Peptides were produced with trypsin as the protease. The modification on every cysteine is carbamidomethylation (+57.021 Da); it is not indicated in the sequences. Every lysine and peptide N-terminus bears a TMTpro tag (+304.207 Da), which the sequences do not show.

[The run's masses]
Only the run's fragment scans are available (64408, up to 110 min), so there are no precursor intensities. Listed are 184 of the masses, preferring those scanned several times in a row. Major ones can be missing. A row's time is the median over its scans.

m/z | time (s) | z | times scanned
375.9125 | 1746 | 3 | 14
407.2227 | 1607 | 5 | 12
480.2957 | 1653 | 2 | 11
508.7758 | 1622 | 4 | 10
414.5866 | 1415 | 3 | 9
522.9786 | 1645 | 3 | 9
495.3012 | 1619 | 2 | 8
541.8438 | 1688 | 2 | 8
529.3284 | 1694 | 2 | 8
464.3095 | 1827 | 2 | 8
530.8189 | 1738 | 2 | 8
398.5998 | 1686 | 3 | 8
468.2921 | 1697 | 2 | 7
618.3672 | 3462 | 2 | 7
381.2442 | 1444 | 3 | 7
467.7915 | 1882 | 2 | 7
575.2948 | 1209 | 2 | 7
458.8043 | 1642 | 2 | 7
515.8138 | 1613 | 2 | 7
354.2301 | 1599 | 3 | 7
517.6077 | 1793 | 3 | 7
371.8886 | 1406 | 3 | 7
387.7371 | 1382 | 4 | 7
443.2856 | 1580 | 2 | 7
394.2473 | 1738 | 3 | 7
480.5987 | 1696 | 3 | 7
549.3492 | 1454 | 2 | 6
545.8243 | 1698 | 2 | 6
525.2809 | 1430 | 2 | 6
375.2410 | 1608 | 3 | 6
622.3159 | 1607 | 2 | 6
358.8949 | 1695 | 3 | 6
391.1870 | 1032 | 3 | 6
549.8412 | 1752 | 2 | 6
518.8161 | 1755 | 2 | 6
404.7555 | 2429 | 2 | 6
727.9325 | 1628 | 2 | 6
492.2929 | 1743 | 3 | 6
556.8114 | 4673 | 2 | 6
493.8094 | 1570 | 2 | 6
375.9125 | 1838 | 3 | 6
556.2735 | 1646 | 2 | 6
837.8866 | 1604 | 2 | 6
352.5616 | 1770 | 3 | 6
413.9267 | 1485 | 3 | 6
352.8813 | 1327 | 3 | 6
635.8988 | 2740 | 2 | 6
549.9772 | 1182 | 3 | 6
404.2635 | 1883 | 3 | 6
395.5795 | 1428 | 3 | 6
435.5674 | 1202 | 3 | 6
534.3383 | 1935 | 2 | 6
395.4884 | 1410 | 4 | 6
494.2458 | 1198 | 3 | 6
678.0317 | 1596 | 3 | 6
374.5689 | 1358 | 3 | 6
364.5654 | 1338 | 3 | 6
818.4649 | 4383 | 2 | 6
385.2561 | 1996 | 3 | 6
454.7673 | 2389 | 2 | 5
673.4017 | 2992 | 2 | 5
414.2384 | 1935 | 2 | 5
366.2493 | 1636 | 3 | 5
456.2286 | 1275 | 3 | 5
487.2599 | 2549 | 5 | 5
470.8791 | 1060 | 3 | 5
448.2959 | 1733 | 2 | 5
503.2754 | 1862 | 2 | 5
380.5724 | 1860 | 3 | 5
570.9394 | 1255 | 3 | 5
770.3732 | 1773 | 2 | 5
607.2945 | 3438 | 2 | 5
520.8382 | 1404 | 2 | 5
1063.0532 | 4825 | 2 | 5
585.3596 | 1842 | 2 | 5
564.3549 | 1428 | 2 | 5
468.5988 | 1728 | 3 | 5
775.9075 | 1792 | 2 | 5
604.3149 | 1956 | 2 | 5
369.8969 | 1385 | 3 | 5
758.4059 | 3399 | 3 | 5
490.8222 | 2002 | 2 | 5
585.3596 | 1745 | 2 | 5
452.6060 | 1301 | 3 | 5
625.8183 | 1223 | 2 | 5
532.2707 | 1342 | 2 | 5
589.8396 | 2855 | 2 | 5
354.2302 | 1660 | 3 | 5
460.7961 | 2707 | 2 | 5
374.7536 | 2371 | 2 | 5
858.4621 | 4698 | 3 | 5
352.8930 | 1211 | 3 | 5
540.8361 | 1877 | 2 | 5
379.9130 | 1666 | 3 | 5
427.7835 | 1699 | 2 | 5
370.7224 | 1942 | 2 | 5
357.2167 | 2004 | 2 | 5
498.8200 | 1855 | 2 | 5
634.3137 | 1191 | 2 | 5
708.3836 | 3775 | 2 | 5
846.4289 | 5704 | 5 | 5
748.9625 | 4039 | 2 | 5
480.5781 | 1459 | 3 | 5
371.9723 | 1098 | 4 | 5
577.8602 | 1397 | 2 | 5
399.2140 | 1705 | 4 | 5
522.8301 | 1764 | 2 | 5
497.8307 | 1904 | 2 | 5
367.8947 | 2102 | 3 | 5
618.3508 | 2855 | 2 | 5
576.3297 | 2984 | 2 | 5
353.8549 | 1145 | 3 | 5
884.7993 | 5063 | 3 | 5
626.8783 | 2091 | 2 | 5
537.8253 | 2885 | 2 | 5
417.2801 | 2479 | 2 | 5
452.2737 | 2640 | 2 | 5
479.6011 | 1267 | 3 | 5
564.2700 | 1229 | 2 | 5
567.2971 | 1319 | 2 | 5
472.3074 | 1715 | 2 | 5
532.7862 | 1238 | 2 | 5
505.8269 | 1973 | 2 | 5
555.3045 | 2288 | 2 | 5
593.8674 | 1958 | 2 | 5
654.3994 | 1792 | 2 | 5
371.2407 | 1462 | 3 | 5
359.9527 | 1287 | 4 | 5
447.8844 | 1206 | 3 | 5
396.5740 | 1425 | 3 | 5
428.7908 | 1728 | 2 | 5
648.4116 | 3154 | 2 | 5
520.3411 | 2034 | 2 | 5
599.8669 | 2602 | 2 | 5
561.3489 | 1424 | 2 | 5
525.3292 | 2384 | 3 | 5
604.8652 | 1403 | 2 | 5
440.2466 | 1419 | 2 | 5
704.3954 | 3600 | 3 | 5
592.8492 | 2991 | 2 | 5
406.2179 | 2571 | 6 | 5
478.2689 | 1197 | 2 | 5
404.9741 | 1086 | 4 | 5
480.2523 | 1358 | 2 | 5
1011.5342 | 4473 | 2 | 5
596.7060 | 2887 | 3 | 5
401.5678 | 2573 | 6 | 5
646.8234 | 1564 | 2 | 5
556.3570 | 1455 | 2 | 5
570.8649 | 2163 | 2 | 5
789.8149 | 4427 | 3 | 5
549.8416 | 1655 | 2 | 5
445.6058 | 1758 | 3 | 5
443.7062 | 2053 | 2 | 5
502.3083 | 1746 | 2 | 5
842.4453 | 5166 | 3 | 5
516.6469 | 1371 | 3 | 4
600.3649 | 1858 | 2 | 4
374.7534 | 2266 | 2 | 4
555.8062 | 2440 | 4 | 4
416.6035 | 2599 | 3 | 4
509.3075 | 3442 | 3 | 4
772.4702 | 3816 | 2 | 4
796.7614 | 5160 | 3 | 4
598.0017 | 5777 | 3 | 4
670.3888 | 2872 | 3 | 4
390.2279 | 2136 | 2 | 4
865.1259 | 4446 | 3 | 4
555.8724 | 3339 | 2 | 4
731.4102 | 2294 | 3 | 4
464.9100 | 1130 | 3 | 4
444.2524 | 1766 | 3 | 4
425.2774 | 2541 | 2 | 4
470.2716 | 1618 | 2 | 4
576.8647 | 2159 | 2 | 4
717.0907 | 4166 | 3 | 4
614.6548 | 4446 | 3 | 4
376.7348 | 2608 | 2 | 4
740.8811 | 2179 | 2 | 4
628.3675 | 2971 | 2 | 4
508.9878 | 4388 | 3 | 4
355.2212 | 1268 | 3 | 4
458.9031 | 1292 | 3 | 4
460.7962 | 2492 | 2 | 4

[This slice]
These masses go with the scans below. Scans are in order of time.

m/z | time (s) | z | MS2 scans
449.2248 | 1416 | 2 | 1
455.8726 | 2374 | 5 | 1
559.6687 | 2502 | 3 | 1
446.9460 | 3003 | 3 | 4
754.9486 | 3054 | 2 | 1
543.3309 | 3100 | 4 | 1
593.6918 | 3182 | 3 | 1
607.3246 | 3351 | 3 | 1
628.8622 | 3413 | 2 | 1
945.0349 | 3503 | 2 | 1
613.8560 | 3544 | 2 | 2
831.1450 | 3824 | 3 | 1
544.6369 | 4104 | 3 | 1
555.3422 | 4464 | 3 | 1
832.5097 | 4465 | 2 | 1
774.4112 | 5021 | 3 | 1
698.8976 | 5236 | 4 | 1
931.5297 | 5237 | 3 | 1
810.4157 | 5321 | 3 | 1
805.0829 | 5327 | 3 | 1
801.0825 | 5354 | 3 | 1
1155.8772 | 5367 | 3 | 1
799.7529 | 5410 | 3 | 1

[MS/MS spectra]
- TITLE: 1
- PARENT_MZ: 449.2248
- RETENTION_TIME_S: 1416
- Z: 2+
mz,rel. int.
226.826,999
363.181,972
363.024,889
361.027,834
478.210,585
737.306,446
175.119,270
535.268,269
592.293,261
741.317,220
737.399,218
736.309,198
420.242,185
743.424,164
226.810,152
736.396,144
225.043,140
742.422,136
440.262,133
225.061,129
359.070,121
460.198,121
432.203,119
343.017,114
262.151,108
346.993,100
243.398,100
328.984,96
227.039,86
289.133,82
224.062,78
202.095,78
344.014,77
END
Likeliest peptide: not identified

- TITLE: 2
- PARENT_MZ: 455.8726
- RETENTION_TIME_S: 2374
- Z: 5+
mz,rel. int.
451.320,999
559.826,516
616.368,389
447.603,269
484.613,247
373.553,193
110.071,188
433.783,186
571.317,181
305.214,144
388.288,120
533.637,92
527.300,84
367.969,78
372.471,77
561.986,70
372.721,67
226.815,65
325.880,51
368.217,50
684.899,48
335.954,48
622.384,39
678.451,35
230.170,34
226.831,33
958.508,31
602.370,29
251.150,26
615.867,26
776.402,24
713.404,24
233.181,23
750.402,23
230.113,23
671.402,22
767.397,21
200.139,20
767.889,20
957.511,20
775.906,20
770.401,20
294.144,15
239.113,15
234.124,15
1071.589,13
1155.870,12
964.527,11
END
Likeliest peptide: EKHDLHTQNIK
Assignment confidence: 98%
Marked peaks:
* 110.071 = H immonium
* 230.113 = int(TQ)
* 239.113 = int(HT)
* 251.150 = int(LH)
* 305.214 = tag ion
* 373.553 = b4^3+
* 433.783 = b2^2+
* 451.320 = y1
* 559.826 = b4^2+
* 571.317 = b9^3+
* 616.368 = b5^2+
* 678.451 = y3
* 684.899 = b6^2+

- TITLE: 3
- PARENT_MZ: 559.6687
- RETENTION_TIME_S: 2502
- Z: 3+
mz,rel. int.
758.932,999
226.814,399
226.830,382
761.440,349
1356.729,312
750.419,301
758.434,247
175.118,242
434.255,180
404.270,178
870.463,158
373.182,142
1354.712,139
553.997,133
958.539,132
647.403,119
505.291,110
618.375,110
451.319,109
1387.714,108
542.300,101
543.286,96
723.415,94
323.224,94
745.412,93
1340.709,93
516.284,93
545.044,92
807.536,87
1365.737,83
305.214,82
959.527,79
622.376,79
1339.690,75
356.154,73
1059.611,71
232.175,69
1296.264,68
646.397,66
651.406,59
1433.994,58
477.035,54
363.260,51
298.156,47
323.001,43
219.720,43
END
Likeliest peptide: EALHDSLKR
Assignment confidence: 98%
Marked peaks:
* 175.118 = y1
* 305.214 = tag ion
* 404.270 = y4^2+
* 434.255 = b1
* 505.291 = b2
* 553.997 = precursor-NH3^3+
* 618.375 = b3
* 622.376 = y8^2+
* 807.536 = y4
* 870.463 = b5
* 1059.611 = y6

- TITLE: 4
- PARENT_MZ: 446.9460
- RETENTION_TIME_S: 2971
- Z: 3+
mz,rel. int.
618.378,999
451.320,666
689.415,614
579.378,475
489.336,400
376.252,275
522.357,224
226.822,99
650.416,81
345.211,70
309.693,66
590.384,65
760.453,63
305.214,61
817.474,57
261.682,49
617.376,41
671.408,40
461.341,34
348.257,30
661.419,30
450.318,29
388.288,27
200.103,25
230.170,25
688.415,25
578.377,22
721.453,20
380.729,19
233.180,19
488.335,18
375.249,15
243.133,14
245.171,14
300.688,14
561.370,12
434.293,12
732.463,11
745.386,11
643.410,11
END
Likeliest peptide: ALEAAGAK
Assignment confidence: 99%
Marked peaks:
* 200.103 = int(AAG)
* 243.133 = int(LE)
* 261.682 = y2^2+
* 305.214 = tag ion
* 348.257 = a1
* 376.252 = b1
* 434.293 = y1-NH3
* 451.320 = y1
* 461.341 = a2
* 489.336 = b2
* 522.357 = y2
* 561.370 = y3-H2O
* 579.378 = y3
* 590.384 = a3
* 618.378 = b3
* 650.416 = y4
* 661.419 = a4
* 671.408 = b4-H2O
* 689.415 = b4
* 721.453 = y5
* 732.463 = a5
* 760.453 = b5
* 817.474 = b6

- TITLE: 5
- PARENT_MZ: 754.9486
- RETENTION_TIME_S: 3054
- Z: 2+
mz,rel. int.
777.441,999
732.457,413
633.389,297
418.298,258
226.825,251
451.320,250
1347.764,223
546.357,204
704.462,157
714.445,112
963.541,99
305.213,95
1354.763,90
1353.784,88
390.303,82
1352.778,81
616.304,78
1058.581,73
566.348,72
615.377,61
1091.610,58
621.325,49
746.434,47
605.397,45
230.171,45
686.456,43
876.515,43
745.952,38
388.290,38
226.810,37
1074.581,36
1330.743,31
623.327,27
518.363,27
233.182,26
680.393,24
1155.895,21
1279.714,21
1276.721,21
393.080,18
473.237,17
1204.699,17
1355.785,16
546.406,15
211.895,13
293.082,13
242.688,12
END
Likeliest peptide: LQSVPNDK
Assignment confidence: 99%
Marked peaks:
* 305.213 = tag ion
* 390.303 = a1
* 418.298 = b1
* 451.320 = y1
* 518.363 = a2
* 546.357 = b2
* 566.348 = y2
* 605.397 = a3
* 615.377 = b3-H2O
* 633.389 = b3
* 680.393 = y3
* 704.462 = a4
* 714.445 = b4-H2O
* 732.457 = b4
* 746.434 = precursor-NH3^2+
* 777.441 = y4
* 876.515 = y5
* 963.541 = y6
* 1058.581 = b7
* 1074.581 = y7-NH3
* 1091.610 = y7

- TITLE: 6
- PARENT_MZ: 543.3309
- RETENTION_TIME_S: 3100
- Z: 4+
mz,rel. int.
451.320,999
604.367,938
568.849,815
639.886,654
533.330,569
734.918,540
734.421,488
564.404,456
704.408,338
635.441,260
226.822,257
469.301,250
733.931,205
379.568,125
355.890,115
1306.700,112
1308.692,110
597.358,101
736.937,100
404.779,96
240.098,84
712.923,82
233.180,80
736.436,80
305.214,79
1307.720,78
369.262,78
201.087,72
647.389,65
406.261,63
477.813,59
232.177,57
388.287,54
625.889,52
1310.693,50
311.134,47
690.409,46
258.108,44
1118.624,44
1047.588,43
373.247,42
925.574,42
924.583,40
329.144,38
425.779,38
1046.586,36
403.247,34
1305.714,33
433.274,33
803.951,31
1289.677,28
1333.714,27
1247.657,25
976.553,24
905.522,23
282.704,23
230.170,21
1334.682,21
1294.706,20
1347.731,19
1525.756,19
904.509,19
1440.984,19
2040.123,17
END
Likeliest peptide: KAEQAAAEQALK
Assignment confidence: 99%
Marked peaks:
* 201.087 = int(AE)
* 240.098 = int(EQ-H2O)
* 258.108 = int(EQ)
* 282.704 = y2^2+
* 305.214 = tag ion
* 311.134 = int(AEQ-H2O)
* 329.144 = int(AEQ)
* 369.262 = b1^2+
* 404.779 = b2^2+
* 451.320 = y1
* 469.301 = b3^2+
* 533.330 = b4^2+
* 564.404 = y2
* 568.849 = b5^2+
* 604.367 = b6^2+
* 635.441 = y3
* 639.886 = b7^2+
* 704.408 = b8^2+
* 803.951 = b10^2+

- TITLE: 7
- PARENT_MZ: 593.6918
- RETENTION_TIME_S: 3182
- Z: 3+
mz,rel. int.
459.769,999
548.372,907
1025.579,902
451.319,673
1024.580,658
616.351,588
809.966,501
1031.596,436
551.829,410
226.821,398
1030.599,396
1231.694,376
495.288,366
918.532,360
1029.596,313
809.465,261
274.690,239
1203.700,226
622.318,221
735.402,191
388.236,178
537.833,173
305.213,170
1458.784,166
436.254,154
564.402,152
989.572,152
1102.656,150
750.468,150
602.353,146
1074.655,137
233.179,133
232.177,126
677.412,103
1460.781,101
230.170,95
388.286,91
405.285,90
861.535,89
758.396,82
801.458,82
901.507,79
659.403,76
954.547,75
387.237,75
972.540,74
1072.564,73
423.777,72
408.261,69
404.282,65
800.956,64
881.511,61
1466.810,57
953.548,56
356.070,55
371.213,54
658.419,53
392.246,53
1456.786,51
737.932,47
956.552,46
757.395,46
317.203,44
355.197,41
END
Likeliest peptide: RTLGADALEPK
Assignment confidence: 99%
Marked peaks:
* 274.690 = y2^2+
* 305.213 = tag ion
* 387.237 = y4-NH3^2+
* 451.319 = y1
* 459.769 = b6^2+
* 495.288 = b7^2+
* 548.372 = y2
* 551.829 = b8^2+
* 616.351 = b9^2+
* 658.419 = b3-NH3
* 659.403 = y3-H2O
* 677.412 = y3
* 861.535 = y5
* 901.507 = b6-NH3
* 918.532 = b6
* 972.540 = b7-NH3
* 989.572 = b7
* 1029.596 = y7-H2O
* 1030.599 = y7-H2O isotope
* 1031.596 = y7-H2O 2nd isotope
* 1074.655 = a8
* 1102.656 = b8
* 1203.700 = a9
* 1231.694 = b9

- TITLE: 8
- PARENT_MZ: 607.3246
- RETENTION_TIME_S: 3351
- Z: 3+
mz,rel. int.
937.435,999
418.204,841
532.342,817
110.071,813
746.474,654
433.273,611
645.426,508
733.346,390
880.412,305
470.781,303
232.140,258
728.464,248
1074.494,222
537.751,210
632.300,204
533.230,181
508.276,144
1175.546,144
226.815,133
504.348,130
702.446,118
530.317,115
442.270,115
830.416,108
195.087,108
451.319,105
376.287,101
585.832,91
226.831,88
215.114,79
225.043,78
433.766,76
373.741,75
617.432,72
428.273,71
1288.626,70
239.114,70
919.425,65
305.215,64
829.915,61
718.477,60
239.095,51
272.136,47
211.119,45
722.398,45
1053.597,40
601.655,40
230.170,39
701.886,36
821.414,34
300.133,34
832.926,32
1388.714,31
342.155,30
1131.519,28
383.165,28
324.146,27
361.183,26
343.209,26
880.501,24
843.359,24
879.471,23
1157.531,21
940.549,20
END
Likeliest peptide: QVLTHGFTVDGQ[Deamidated]GR
Assignment confidence: 99%
Marked peaks:
* 110.071 = H immonium
* 195.087 = int(HG)
* 211.119 = int(TH-CO)
* 215.114 = y2-NH3
* 232.140 = y2
* 239.114 = int(TH)
* 305.215 = tag ion
* 342.155 = int(HGF)
* 361.183 = y3
* 418.204 = y4
* 433.273 = b1
* 442.270 = b5^2+
* 470.781 = b6^2+
* 504.348 = a2
* 532.342 = b2
* 533.230 = y5
* 537.751 = y10^2+
* 585.832 = b8-H2O^2+
* 601.655 = precursor-NH3^3+
* 617.432 = a3
* 632.300 = y6
* 645.426 = b3
* 701.886 = b10^2+
* 718.477 = a4
* 728.464 = b4-H2O
* 733.346 = y7
* 746.474 = b4
* 880.412 = y8
* 919.425 = y9-H2O
* 937.435 = y9
* 940.549 = b6
* 1074.494 = y10
* 1157.531 = y11-H2O
* 1175.546 = y11
* 1288.626 = y12

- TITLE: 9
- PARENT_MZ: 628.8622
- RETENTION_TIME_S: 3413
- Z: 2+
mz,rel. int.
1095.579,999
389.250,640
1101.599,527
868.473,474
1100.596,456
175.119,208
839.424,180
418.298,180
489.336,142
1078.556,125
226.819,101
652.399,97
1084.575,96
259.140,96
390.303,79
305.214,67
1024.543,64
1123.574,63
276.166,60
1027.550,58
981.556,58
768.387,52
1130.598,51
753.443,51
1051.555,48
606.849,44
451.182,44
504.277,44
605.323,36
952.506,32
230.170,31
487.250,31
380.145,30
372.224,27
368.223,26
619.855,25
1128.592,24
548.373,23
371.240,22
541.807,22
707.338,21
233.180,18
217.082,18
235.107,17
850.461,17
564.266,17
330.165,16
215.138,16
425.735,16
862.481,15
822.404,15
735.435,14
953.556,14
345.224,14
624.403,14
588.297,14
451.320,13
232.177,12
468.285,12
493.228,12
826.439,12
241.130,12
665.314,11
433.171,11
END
Likeliest peptide: IAYTDITR
Assignment confidence: 99%
Marked peaks:
* 175.119 = y1
* 215.138 = int(IT)
* 217.082 = int(TD)
* 235.107 = int(AY)
* 259.140 = y2-NH3
* 276.166 = y2
* 305.214 = tag ion
* 330.165 = int(TDI)
* 371.240 = y3-H2O
* 372.224 = y3-NH3
* 380.145 = int(YTD)
* 389.250 = y3
* 390.303 = a1
* 418.298 = b1
* 451.182 = int(AYTD)
* 487.250 = y4-NH3
* 489.336 = b2
* 493.228 = int(YTDI)
* 504.277 = y4
* 588.297 = y5-NH3
* 605.323 = y5
* 619.855 = precursor-H2O^2+
* 624.403 = a3
* 652.399 = b3
* 735.435 = b4-H2O
* 753.443 = b4
* 768.387 = y6
* 822.404 = y7-NH3
* 839.424 = y7
* 850.461 = b5-H2O
* 868.473 = b5
* 953.556 = a6
* 981.556 = b6

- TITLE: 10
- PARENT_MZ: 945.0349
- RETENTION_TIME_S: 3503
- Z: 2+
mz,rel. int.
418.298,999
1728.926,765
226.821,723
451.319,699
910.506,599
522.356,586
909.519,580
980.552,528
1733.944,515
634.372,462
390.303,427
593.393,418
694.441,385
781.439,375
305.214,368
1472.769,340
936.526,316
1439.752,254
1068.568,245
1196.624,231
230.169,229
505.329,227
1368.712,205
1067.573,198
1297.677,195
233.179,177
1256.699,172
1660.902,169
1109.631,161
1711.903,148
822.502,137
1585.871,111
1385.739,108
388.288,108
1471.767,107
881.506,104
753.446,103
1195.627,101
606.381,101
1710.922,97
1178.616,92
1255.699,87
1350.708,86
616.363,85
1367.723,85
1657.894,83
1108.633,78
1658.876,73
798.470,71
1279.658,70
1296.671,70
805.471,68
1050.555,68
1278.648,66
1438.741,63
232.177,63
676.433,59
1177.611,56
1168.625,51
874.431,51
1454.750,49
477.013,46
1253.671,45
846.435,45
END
Likeliest peptide: ISEFQASQTAAK
Assignment confidence: 99%
Marked peaks:
* 305.214 = tag ion
* 390.303 = a1
* 418.298 = b1
* 451.319 = y1
* 505.329 = b2
* 522.356 = y2
* 593.393 = y3
* 606.381 = a3
* 616.363 = b3-H2O
* 634.372 = b3
* 676.433 = y4-H2O
* 694.441 = y4
* 753.446 = a4
* 781.439 = b4
* 805.471 = y5-NH3
* 822.502 = y5
* 936.526 = precursor-NH3^2+
* 1067.573 = b7
* 1068.568 = b7 isotope
* 1108.633 = y8
* 1177.611 = b8-H2O
* 1195.627 = b8
* 1255.699 = y9
* 1279.658 = b9-NH3
* 1296.671 = b9
* 1367.723 = b10
* 1438.741 = b11
* 1454.750 = y11-NH3
* 1471.767 = y11

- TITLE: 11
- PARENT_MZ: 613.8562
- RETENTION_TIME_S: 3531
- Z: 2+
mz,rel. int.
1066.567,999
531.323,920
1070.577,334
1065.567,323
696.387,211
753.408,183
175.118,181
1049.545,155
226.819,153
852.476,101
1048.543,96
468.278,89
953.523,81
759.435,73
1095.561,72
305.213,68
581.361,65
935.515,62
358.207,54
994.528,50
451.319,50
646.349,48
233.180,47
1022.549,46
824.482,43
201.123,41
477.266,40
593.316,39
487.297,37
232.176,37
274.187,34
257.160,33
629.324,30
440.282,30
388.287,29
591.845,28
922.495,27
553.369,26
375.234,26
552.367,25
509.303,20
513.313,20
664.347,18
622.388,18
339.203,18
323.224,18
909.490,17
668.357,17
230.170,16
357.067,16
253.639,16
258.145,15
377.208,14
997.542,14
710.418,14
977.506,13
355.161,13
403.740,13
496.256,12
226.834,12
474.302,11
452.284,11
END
Likeliest peptide: YLDGVTVR
Assignment confidence: 99%
Marked peaks:
* 175.118 = y1
* 201.123 = int(VT)
* 257.160 = y2-NH3
* 258.145 = int(GVT)
* 274.187 = y2
* 305.213 = tag ion
* 358.207 = y3-NH3
* 375.234 = y3
* 440.282 = a1
* 468.278 = b1
* 474.302 = y4
* 513.313 = y5-H2O
* 531.323 = y5
* 553.369 = a2
* 581.361 = b2
* 629.324 = y6-NH3
* 646.349 = y6
* 696.387 = b3
* 753.408 = b4
* 759.435 = y7
* 824.482 = a5
* 852.476 = b5
* 935.515 = b6-H2O
* 953.523 = b6

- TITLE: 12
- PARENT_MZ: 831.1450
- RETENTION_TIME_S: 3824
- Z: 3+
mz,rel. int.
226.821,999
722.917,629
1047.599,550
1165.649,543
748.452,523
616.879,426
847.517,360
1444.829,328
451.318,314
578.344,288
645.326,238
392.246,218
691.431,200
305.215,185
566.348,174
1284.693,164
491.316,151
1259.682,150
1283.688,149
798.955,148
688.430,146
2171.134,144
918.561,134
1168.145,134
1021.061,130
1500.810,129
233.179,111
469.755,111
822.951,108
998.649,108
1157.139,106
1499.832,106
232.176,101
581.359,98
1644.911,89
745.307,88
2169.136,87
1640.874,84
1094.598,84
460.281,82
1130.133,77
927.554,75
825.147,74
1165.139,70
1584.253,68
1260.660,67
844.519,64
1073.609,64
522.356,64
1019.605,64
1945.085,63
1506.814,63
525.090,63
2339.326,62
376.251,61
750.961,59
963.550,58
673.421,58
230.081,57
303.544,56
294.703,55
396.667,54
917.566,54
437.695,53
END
Likeliest peptide: SVSLGVAQ[Deamidated]PDAYKDK
Assignment confidence: 99%
Marked peaks:
* 305.215 = tag ion
* 392.246 = b1
* 451.318 = y1
* 491.316 = b2
* 566.348 = y2
* 578.344 = b3
* 581.359 = y4^2+
* 616.879 = y5^2+
* 673.421 = b4-H2O
* 691.431 = b4
* 722.917 = y7^2+
* 748.452 = b5
* 822.951 = y9^2+
* 825.147 = precursor-H2O^3+
* 847.517 = b6
* 918.561 = b7
* 963.550 = b13^2+
* 998.649 = y3
* 1019.605 = a8
* 1021.061 = b14^2+
* 1047.599 = b8
* 1259.682 = b10
* 1444.829 = y7
* 1644.911 = y9

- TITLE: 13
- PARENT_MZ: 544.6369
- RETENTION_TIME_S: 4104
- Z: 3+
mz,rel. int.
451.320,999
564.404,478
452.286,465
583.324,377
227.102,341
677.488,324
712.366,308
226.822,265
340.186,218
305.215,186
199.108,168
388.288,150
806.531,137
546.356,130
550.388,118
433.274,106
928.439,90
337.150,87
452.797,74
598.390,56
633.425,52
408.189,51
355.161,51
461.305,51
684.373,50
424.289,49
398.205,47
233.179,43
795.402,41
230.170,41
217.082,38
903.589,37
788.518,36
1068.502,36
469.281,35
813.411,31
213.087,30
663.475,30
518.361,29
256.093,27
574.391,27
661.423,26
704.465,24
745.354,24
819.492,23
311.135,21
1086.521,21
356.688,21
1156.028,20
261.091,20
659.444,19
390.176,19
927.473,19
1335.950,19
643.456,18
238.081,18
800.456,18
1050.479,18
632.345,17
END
Likeliest peptide: FMETDAS[Dehydrated]LK
Assignment confidence: 90%
Marked peaks:
* 217.082 = int(TD)
* 238.081 = int(DAS[Dehydrated]-H2O)
* 256.093 = int(DAS[Dehydrated])
* 261.091 = int(ME)
* 305.215 = tag ion
* 424.289 = a1
* 451.320 = y1
* 452.286 = b1
* 564.404 = y2
* 583.324 = b2
* 633.425 = y3
* 684.373 = a3
* 704.465 = y4
* 712.366 = b3
* 795.402 = b4-H2O
* 813.411 = b4
* 819.492 = y5
* 928.439 = b5
* 1050.479 = b7-H2O
* 1068.502 = b7

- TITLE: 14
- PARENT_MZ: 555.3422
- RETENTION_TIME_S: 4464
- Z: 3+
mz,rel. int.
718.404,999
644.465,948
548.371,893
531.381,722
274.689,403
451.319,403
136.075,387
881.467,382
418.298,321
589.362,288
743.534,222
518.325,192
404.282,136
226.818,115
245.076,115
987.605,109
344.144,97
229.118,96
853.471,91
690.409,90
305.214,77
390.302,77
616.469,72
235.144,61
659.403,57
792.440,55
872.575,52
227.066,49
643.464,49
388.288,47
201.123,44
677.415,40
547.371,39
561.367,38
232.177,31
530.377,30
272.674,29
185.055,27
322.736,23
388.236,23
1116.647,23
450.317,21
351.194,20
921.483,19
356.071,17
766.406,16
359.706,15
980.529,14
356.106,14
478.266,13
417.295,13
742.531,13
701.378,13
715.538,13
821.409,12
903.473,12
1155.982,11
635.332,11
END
Likeliest peptide: ILIVEDEPK
Assignment confidence: 99%
Marked peaks:
* 201.123 = int(VE-CO)
* 227.066 = int(ED-H2O)
* 229.118 = int(VE)
* 245.076 = int(ED)
* 274.689 = y2^2+
* 305.214 = tag ion
* 344.144 = int(VED)
* 390.302 = a1
* 418.298 = b1
* 451.319 = y1
* 531.381 = b2
* 548.371 = y2
* 616.469 = a3
* 644.465 = b3
* 659.403 = y3-H2O
* 677.415 = y3
* 715.538 = a4
* 743.534 = b4
* 792.440 = y4
* 872.575 = b5
* 903.473 = y5-H2O
* 921.483 = y5
* 987.605 = b6
* 1116.647 = b7

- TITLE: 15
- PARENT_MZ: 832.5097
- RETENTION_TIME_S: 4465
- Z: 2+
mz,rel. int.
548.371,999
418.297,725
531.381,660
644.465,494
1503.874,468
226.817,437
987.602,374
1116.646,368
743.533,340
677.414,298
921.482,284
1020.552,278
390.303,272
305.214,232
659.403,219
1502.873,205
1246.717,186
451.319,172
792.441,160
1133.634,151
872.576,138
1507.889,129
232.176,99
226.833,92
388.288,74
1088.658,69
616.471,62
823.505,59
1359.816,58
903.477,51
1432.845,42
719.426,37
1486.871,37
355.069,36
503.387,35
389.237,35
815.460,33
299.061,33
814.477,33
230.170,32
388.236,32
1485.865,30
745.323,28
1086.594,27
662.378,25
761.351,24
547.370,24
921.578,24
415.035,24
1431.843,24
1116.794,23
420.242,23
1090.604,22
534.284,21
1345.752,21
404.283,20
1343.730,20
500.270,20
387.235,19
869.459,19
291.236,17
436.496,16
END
The same neutral mass as scan 14, in a different charge state and at about the same time. Shared peaks include scan 14's b5, b6, b7, y1, y2, y3, y4 and y5.
Likeliest peptide: ILIVEDEPK
Assignment confidence: 99%
Marked peaks:
* 305.214 = tag ion
* 390.303 = a1
* 418.297 = b1
* 451.319 = y1
* 503.387 = a2
* 531.381 = b2
* 548.371 = y2
* 616.471 = a3
* 644.465 = b3
* 659.403 = y3-H2O
* 677.414 = y3
* 743.533 = b4
* 792.441 = y4
* 823.505 = precursor-H2O^2+
* 872.576 = b5
* 903.477 = y5-H2O
* 921.482 = y5
* 987.602 = b6
* 1020.552 = y6
* 1116.646 = b7
* 1133.634 = y7
* 1246.717 = y8

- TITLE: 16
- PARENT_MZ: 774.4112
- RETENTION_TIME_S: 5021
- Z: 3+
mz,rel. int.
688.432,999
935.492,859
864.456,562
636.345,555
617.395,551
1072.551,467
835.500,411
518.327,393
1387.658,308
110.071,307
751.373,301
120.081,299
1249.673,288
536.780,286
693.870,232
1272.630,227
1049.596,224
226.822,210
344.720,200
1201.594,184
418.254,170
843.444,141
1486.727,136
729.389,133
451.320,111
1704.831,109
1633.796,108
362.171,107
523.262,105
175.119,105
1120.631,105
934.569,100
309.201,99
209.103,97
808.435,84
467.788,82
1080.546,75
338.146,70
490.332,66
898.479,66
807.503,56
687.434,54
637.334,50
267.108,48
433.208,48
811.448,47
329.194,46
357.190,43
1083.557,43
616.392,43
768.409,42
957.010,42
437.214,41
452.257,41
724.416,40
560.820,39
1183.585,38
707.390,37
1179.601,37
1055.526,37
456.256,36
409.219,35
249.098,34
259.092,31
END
Likeliest peptide: GGVVAFVDAEHALDINYAR
Assignment confidence: 99%
Marked peaks:
* 110.071 = H immonium
* 120.081 = F immonium
* 175.119 = y1
* 209.103 = int(HA)
* 249.098 = int(EH-H2O)
* 267.108 = int(EH)
* 338.146 = int(AEH)
* 362.171 = int(FVD)
* 409.219 = y3
* 433.208 = int(AFVD)
* 437.214 = int(HALD)
* 490.332 = a3
* 518.327 = b3
* 523.262 = y4
* 536.780 = y9^2+
* 617.395 = b4
* 636.345 = y5
* 688.432 = b5
* 693.870 = b11^2+
* 729.389 = b12^2+
* 751.373 = y6
* 768.409 = precursor-H2O^3+
* 807.503 = a6
* 835.500 = b6
* 843.444 = b14^2+
* 864.456 = y7
* 934.569 = b7
* 935.492 = y8
* 957.010 = b16^2+
* 1049.596 = b8
* 1055.526 = y9-NH3
* 1072.551 = y9
* 1120.631 = b9
* 1183.585 = y10-H2O
* 1201.594 = y10
* 1249.673 = b10
* 1272.630 = y11
* 1387.658 = y12
* 1486.727 = y13
* 1633.796 = y14
* 1704.831 = y15

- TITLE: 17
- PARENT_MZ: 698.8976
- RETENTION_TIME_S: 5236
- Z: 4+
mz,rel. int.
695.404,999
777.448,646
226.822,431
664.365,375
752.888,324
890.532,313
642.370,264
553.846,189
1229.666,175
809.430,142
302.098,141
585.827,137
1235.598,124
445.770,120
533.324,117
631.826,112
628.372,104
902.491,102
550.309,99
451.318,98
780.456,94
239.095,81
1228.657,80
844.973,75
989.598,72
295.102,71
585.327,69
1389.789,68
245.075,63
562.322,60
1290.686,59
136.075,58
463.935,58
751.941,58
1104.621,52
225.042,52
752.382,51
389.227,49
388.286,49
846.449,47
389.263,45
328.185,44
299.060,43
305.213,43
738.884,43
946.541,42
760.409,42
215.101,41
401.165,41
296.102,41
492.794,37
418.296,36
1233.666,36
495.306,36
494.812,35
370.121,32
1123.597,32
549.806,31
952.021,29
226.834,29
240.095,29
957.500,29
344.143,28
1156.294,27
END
Likeliest peptide: IDMIIVDEGIPADSLEGLRK
Assignment confidence: 99%
Marked peaks:
* 215.101 = int(VD)
* 245.075 = int(DE)
* 302.098 = int(DEG)
* 305.213 = tag ion
* 328.185 = int(IVD)
* 344.143 = int(VDE)
* 389.263 = y4^2+
* 401.165 = int(VDEG)
* 418.296 = b1
* 451.318 = y1
* 463.935 = y10^3+
* 533.324 = b2
* 553.846 = y7^2+
* 664.365 = b3
* 695.404 = y10^2+
* 751.941 = y11^2+
* 777.448 = b4
* 780.456 = y12^2+
* 844.973 = y13^2+
* 890.532 = b5
* 902.491 = y14^2+
* 952.021 = y15^2+
* 989.598 = b6
* 1104.621 = b7
* 1233.666 = b8
* 1290.686 = b9
* 1389.789 = y10

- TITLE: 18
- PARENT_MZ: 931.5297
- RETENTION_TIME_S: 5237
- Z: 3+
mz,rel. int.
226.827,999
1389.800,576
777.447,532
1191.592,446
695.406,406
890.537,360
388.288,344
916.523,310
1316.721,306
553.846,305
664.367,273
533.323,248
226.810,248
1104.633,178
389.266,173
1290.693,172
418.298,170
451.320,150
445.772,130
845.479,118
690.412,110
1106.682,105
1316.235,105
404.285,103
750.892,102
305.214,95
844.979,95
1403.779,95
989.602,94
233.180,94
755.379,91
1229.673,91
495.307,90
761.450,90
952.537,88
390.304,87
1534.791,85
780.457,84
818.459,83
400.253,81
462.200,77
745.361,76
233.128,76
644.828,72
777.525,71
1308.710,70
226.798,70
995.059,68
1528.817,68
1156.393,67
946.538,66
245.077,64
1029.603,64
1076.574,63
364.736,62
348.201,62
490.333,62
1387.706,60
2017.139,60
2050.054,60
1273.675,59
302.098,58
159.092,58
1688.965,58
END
Same neutral mass as scan 17, at another charge and at about the same time. Recurring here: that scan's b9, y1, y4^2+, y7^2+, y10, y10^2+, y12^2+ and y13^2+.
Likeliest peptide: IDMIIVDEGIPADSLEGLRK
Assignment confidence: 99%
Marked peaks:
* 245.077 = int(DE)
* 302.098 = int(DEG)
* 305.214 = tag ion
* 389.266 = y4^2+
* 390.304 = a1
* 418.298 = b1
* 451.320 = y1
* 533.323 = b2
* 553.846 = y7^2+
* 664.367 = b3
* 695.406 = y10^2+
* 777.447 = b4
* 777.525 = y4
* 780.457 = y12^2+
* 844.979 = y13^2+
* 845.479 = y13^2+ isotope
* 890.537 = b5
* 989.602 = b6
* 1104.633 = b7
* 1106.682 = y7
* 1290.693 = b9
* 1389.800 = y10
* 1403.779 = b10
* 1688.965 = y13

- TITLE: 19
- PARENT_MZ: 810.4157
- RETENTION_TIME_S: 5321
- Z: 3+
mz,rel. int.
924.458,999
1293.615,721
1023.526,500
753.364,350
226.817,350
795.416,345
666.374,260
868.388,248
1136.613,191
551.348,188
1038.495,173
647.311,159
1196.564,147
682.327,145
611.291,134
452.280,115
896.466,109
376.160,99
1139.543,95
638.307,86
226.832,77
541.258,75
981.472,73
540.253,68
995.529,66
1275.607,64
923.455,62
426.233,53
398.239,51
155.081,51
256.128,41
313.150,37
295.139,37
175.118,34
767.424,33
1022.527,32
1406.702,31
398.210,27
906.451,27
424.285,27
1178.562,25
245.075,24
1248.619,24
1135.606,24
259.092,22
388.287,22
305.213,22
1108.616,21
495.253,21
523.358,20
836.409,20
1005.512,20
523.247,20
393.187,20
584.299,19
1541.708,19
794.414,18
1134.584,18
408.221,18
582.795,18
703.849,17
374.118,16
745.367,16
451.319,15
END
Likeliest peptide: FVDEEVLPGTGLDAAAFW[Dioxidation]R
Assignment confidence: 90%
Marked peaks:
* 155.081 = int(PG)
* 175.118 = y1
* 245.075 = int(DE)
* 256.128 = int(PGT)
* 259.092 = int(EE)
* 305.213 = tag ion
* 313.150 = int(PGTG)
* 374.118 = int(DEE)
* 376.160 = y2-NH3
* 393.187 = y2
* 424.285 = a1
* 426.233 = int(PGTGL)
* 452.280 = b1
* 523.358 = a2
* 540.253 = y3
* 541.258 = int(PGTGLD)
* 551.348 = b2
* 611.291 = y4
* 638.307 = y12-H2O^2+
* 647.311 = y12^2+
* 666.374 = b3
* 682.327 = y5
* 703.849 = y13^2+
* 753.364 = y6
* 767.424 = a4
* 795.416 = b4
* 868.388 = y7
* 896.466 = a5
* 906.451 = b5-H2O
* 924.458 = b5
* 981.472 = y8
* 995.529 = a6
* 1005.512 = b6-H2O
* 1023.526 = b6
* 1038.495 = y9
* 1108.616 = a7
* 1136.613 = b7
* 1139.543 = y10
* 1178.562 = y11-H2O
* 1196.564 = y11
* 1275.607 = y12-H2O
* 1293.615 = y12
* 1406.702 = y13

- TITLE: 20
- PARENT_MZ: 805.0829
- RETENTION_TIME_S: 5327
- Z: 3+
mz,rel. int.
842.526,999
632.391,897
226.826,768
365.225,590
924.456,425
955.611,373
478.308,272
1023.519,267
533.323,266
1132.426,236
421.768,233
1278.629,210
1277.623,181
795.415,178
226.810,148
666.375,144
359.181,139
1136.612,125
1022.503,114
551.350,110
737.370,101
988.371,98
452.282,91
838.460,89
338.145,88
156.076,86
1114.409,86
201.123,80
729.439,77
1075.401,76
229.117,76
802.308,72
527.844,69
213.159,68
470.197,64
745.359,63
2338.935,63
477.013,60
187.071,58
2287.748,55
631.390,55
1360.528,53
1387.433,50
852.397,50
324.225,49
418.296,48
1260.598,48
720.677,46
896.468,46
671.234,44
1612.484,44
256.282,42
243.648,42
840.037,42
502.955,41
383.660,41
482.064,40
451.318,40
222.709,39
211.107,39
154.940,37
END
Compared with scan 19, this peptide measures about 16.00 Da lighter. Shared peaks include that scan's b1, b2, b3, b4, b5, b6 and b7. Moved by the same mass: scan 19's y6 to 737.370, y7 to 852.397, y9 to 1022.503, y12 to 1277.623.
Likeliest peptide: FVDEEVLPGTGLDAAAFW[Oxidation]R
Assignment confidence: 70%
Marked peaks:
* 359.181 = y2-H2O
* 452.282 = b1
* 551.350 = b2
* 666.375 = b3
* 737.370 = y6
* 795.415 = b4
* 852.397 = y7
* 896.468 = a5
* 924.456 = b5
* 1022.503 = y9
* 1023.519 = b6
* 1136.612 = b7
* 1260.598 = y12-NH3
* 1277.623 = y12
* 1278.629 = y12 isotope

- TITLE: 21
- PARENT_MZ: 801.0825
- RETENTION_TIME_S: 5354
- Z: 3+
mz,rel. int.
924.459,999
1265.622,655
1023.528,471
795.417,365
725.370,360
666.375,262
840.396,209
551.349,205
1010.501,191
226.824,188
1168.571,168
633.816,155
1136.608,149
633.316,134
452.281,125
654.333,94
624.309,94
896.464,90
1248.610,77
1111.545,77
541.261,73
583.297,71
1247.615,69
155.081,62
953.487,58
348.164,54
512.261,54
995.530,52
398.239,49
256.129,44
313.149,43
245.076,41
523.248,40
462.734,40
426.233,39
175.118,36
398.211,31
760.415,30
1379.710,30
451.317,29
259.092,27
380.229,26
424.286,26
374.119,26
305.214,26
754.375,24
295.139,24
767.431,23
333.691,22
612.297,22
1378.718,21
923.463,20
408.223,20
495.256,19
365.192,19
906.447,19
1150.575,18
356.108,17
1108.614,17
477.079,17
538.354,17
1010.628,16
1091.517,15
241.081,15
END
Compared with scan 19, this peptide measures about 28.00 Da lighter. The peaks in common include that scan's b1, b2, b3, b4, b5, b6, b7 and y1. Moved by the same mass: that scan's y2 to 365.192, y3 to 512.261, y4 to 583.297, y5 to 654.333, y6 to 725.370.
Likeliest peptide: FVDEEVLPGTGLDAAAFW[Trp->Kynurenin]R
Assignment confidence: 90%
Marked peaks:
* 155.081 = int(PG)
* 175.118 = y1
* 241.081 = int(EE-H2O)
* 245.076 = int(DE)
* 256.129 = int(PGT)
* 259.092 = int(EE)
* 305.214 = tag ion
* 313.149 = int(PGTG)
* 348.164 = y2-NH3
* 356.108 = int(DEE-H2O)
* 365.192 = y2
* 374.119 = int(DEE)
* 424.286 = a1
* 426.233 = int(PGTGL)
* 452.281 = b1
* 512.261 = y3
* 541.261 = int(PGTGLD)
* 551.349 = b2
* 583.297 = y4
* 624.309 = y12-H2O^2+
* 633.316 = y12^2+
* 633.816 = y12^2+ isotope
* 654.333 = y5
* 666.375 = b3
* 725.370 = y6
* 795.417 = b4
* 840.396 = y7
* 896.464 = a5
* 906.447 = b5-H2O
* 924.459 = b5
* 953.487 = y8
* 995.530 = a6
* 1010.501 = y9
* 1023.528 = b6
* 1108.614 = a7
* 1111.545 = y10
* 1136.608 = b7
* 1168.571 = y11
* 1247.615 = y12-H2O
* 1248.610 = y12-H2O isotope
* 1265.622 = y12
* 1378.718 = y13
* 1379.710 = y13 isotope

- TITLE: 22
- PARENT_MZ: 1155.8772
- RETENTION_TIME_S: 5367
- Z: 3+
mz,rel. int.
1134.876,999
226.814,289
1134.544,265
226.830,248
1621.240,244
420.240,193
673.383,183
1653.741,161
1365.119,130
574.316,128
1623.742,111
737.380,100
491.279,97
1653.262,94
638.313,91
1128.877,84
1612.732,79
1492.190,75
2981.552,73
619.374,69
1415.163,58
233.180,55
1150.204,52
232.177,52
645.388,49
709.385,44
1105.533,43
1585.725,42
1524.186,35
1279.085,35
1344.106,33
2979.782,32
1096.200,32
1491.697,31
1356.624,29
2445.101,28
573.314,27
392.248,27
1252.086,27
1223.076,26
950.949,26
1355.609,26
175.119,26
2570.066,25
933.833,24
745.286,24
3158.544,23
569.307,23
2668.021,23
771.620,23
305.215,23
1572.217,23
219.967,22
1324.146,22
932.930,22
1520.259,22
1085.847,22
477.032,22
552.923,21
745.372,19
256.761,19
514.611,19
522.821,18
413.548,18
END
Likeliest peptide: not identified

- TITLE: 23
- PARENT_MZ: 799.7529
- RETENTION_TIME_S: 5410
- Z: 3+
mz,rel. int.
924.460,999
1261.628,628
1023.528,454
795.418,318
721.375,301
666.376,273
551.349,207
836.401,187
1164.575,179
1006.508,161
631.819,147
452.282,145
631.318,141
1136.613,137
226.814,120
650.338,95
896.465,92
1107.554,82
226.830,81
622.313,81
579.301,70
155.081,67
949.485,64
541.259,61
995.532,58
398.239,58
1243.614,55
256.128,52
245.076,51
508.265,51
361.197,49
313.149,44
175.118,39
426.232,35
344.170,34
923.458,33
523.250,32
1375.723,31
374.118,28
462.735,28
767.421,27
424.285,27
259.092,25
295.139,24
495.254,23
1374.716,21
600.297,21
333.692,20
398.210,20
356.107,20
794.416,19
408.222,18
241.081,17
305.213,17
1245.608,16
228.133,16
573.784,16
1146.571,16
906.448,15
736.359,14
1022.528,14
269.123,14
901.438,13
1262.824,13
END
Compared with scan 21, the neutral mass is about 3.99 Da lighter. Recurring here: that scan's b1, b2, b3, b4, b5, b6, b7 and y1. Shifted by that mass: scan 21's y2 to 361.197, y3 to 508.265, y4 to 579.301, y5 to 650.338, y6 to 721.375.
Likeliest peptide: FVDEEVLPGTGLDAAAFWR
Assignment confidence: 99%
Marked peaks:
* 155.081 = int(PG)
* 175.118 = y1
* 241.081 = int(EE-H2O)
* 245.076 = int(DE)
* 256.128 = int(PGT)
* 259.092 = int(EE)
* 305.213 = tag ion
* 313.149 = int(PGTG)
* 344.170 = y2-NH3
* 356.107 = int(DEE-H2O)
* 361.197 = y2
* 374.118 = int(DEE)
* 424.285 = a1
* 426.232 = int(PGTGL)
* 452.282 = b1
* 508.265 = y3
* 541.259 = int(PGTGLD)
* 551.349 = b2
* 573.784 = y11-H2O^2+
* 579.301 = y4
* 622.313 = y12-H2O^2+
* 631.318 = y12^2+
* 631.819 = y12^2+ isotope
* 650.338 = y5
* 666.376 = b3
* 721.375 = y6
* 767.421 = a4
* 795.418 = b4
* 836.401 = y7
* 896.465 = a5
* 906.448 = b5-H2O
* 924.460 = b5
* 949.485 = y8
* 995.532 = a6
* 1006.508 = y9
* 1023.528 = b6
* 1107.554 = y10
* 1136.613 = b7
* 1146.571 = y11-H2O
* 1164.575 = y11
* 1243.614 = y12-H2O
* 1261.628 = y12
* 1374.716 = y13
* 1375.723 = y13 isotope

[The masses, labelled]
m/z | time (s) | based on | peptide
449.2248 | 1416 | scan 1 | unknown
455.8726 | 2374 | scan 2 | EKHDLHTQNIK
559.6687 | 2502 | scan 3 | EALHDSLKR
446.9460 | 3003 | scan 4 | ALEAAGAK
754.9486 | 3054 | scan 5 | LQSVPNDK
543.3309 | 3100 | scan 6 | KAEQAAAEQALK
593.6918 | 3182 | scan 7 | RTLGADALEPK
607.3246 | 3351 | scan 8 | QVLTHGFTVDGQ[Deamidated]GR
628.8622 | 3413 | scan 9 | IAYTDITR
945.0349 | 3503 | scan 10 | ISEFQASQTAAK
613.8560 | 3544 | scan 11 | YLDGVTVR
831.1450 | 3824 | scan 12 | SVSLGVAQ[Deamidated]PDAYKDK
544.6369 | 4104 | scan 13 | FMETDAS[Dehydrated]LK
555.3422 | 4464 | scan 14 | ILIVEDEPK
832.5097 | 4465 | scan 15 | ILIVEDEPK
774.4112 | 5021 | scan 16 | GGVVAFVDAEHALDINYAR
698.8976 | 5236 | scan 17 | IDMIIVDEGIPADSLEGLRK
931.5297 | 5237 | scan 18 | IDMIIVDEGIPADSLEGLRK
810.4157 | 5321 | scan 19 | FVDEEVLPGTGLDAAAFW[Dioxidation]R
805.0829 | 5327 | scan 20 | FVDEEVLPGTGLDAAAFW[Oxidation]R (uncertain)
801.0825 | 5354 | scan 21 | FVDEEVLPGTGLDAAAFW[Trp->Kynurenin]R
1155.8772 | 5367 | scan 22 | unknown
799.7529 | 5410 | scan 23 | FVDEEVLPGTGLDAAAFWR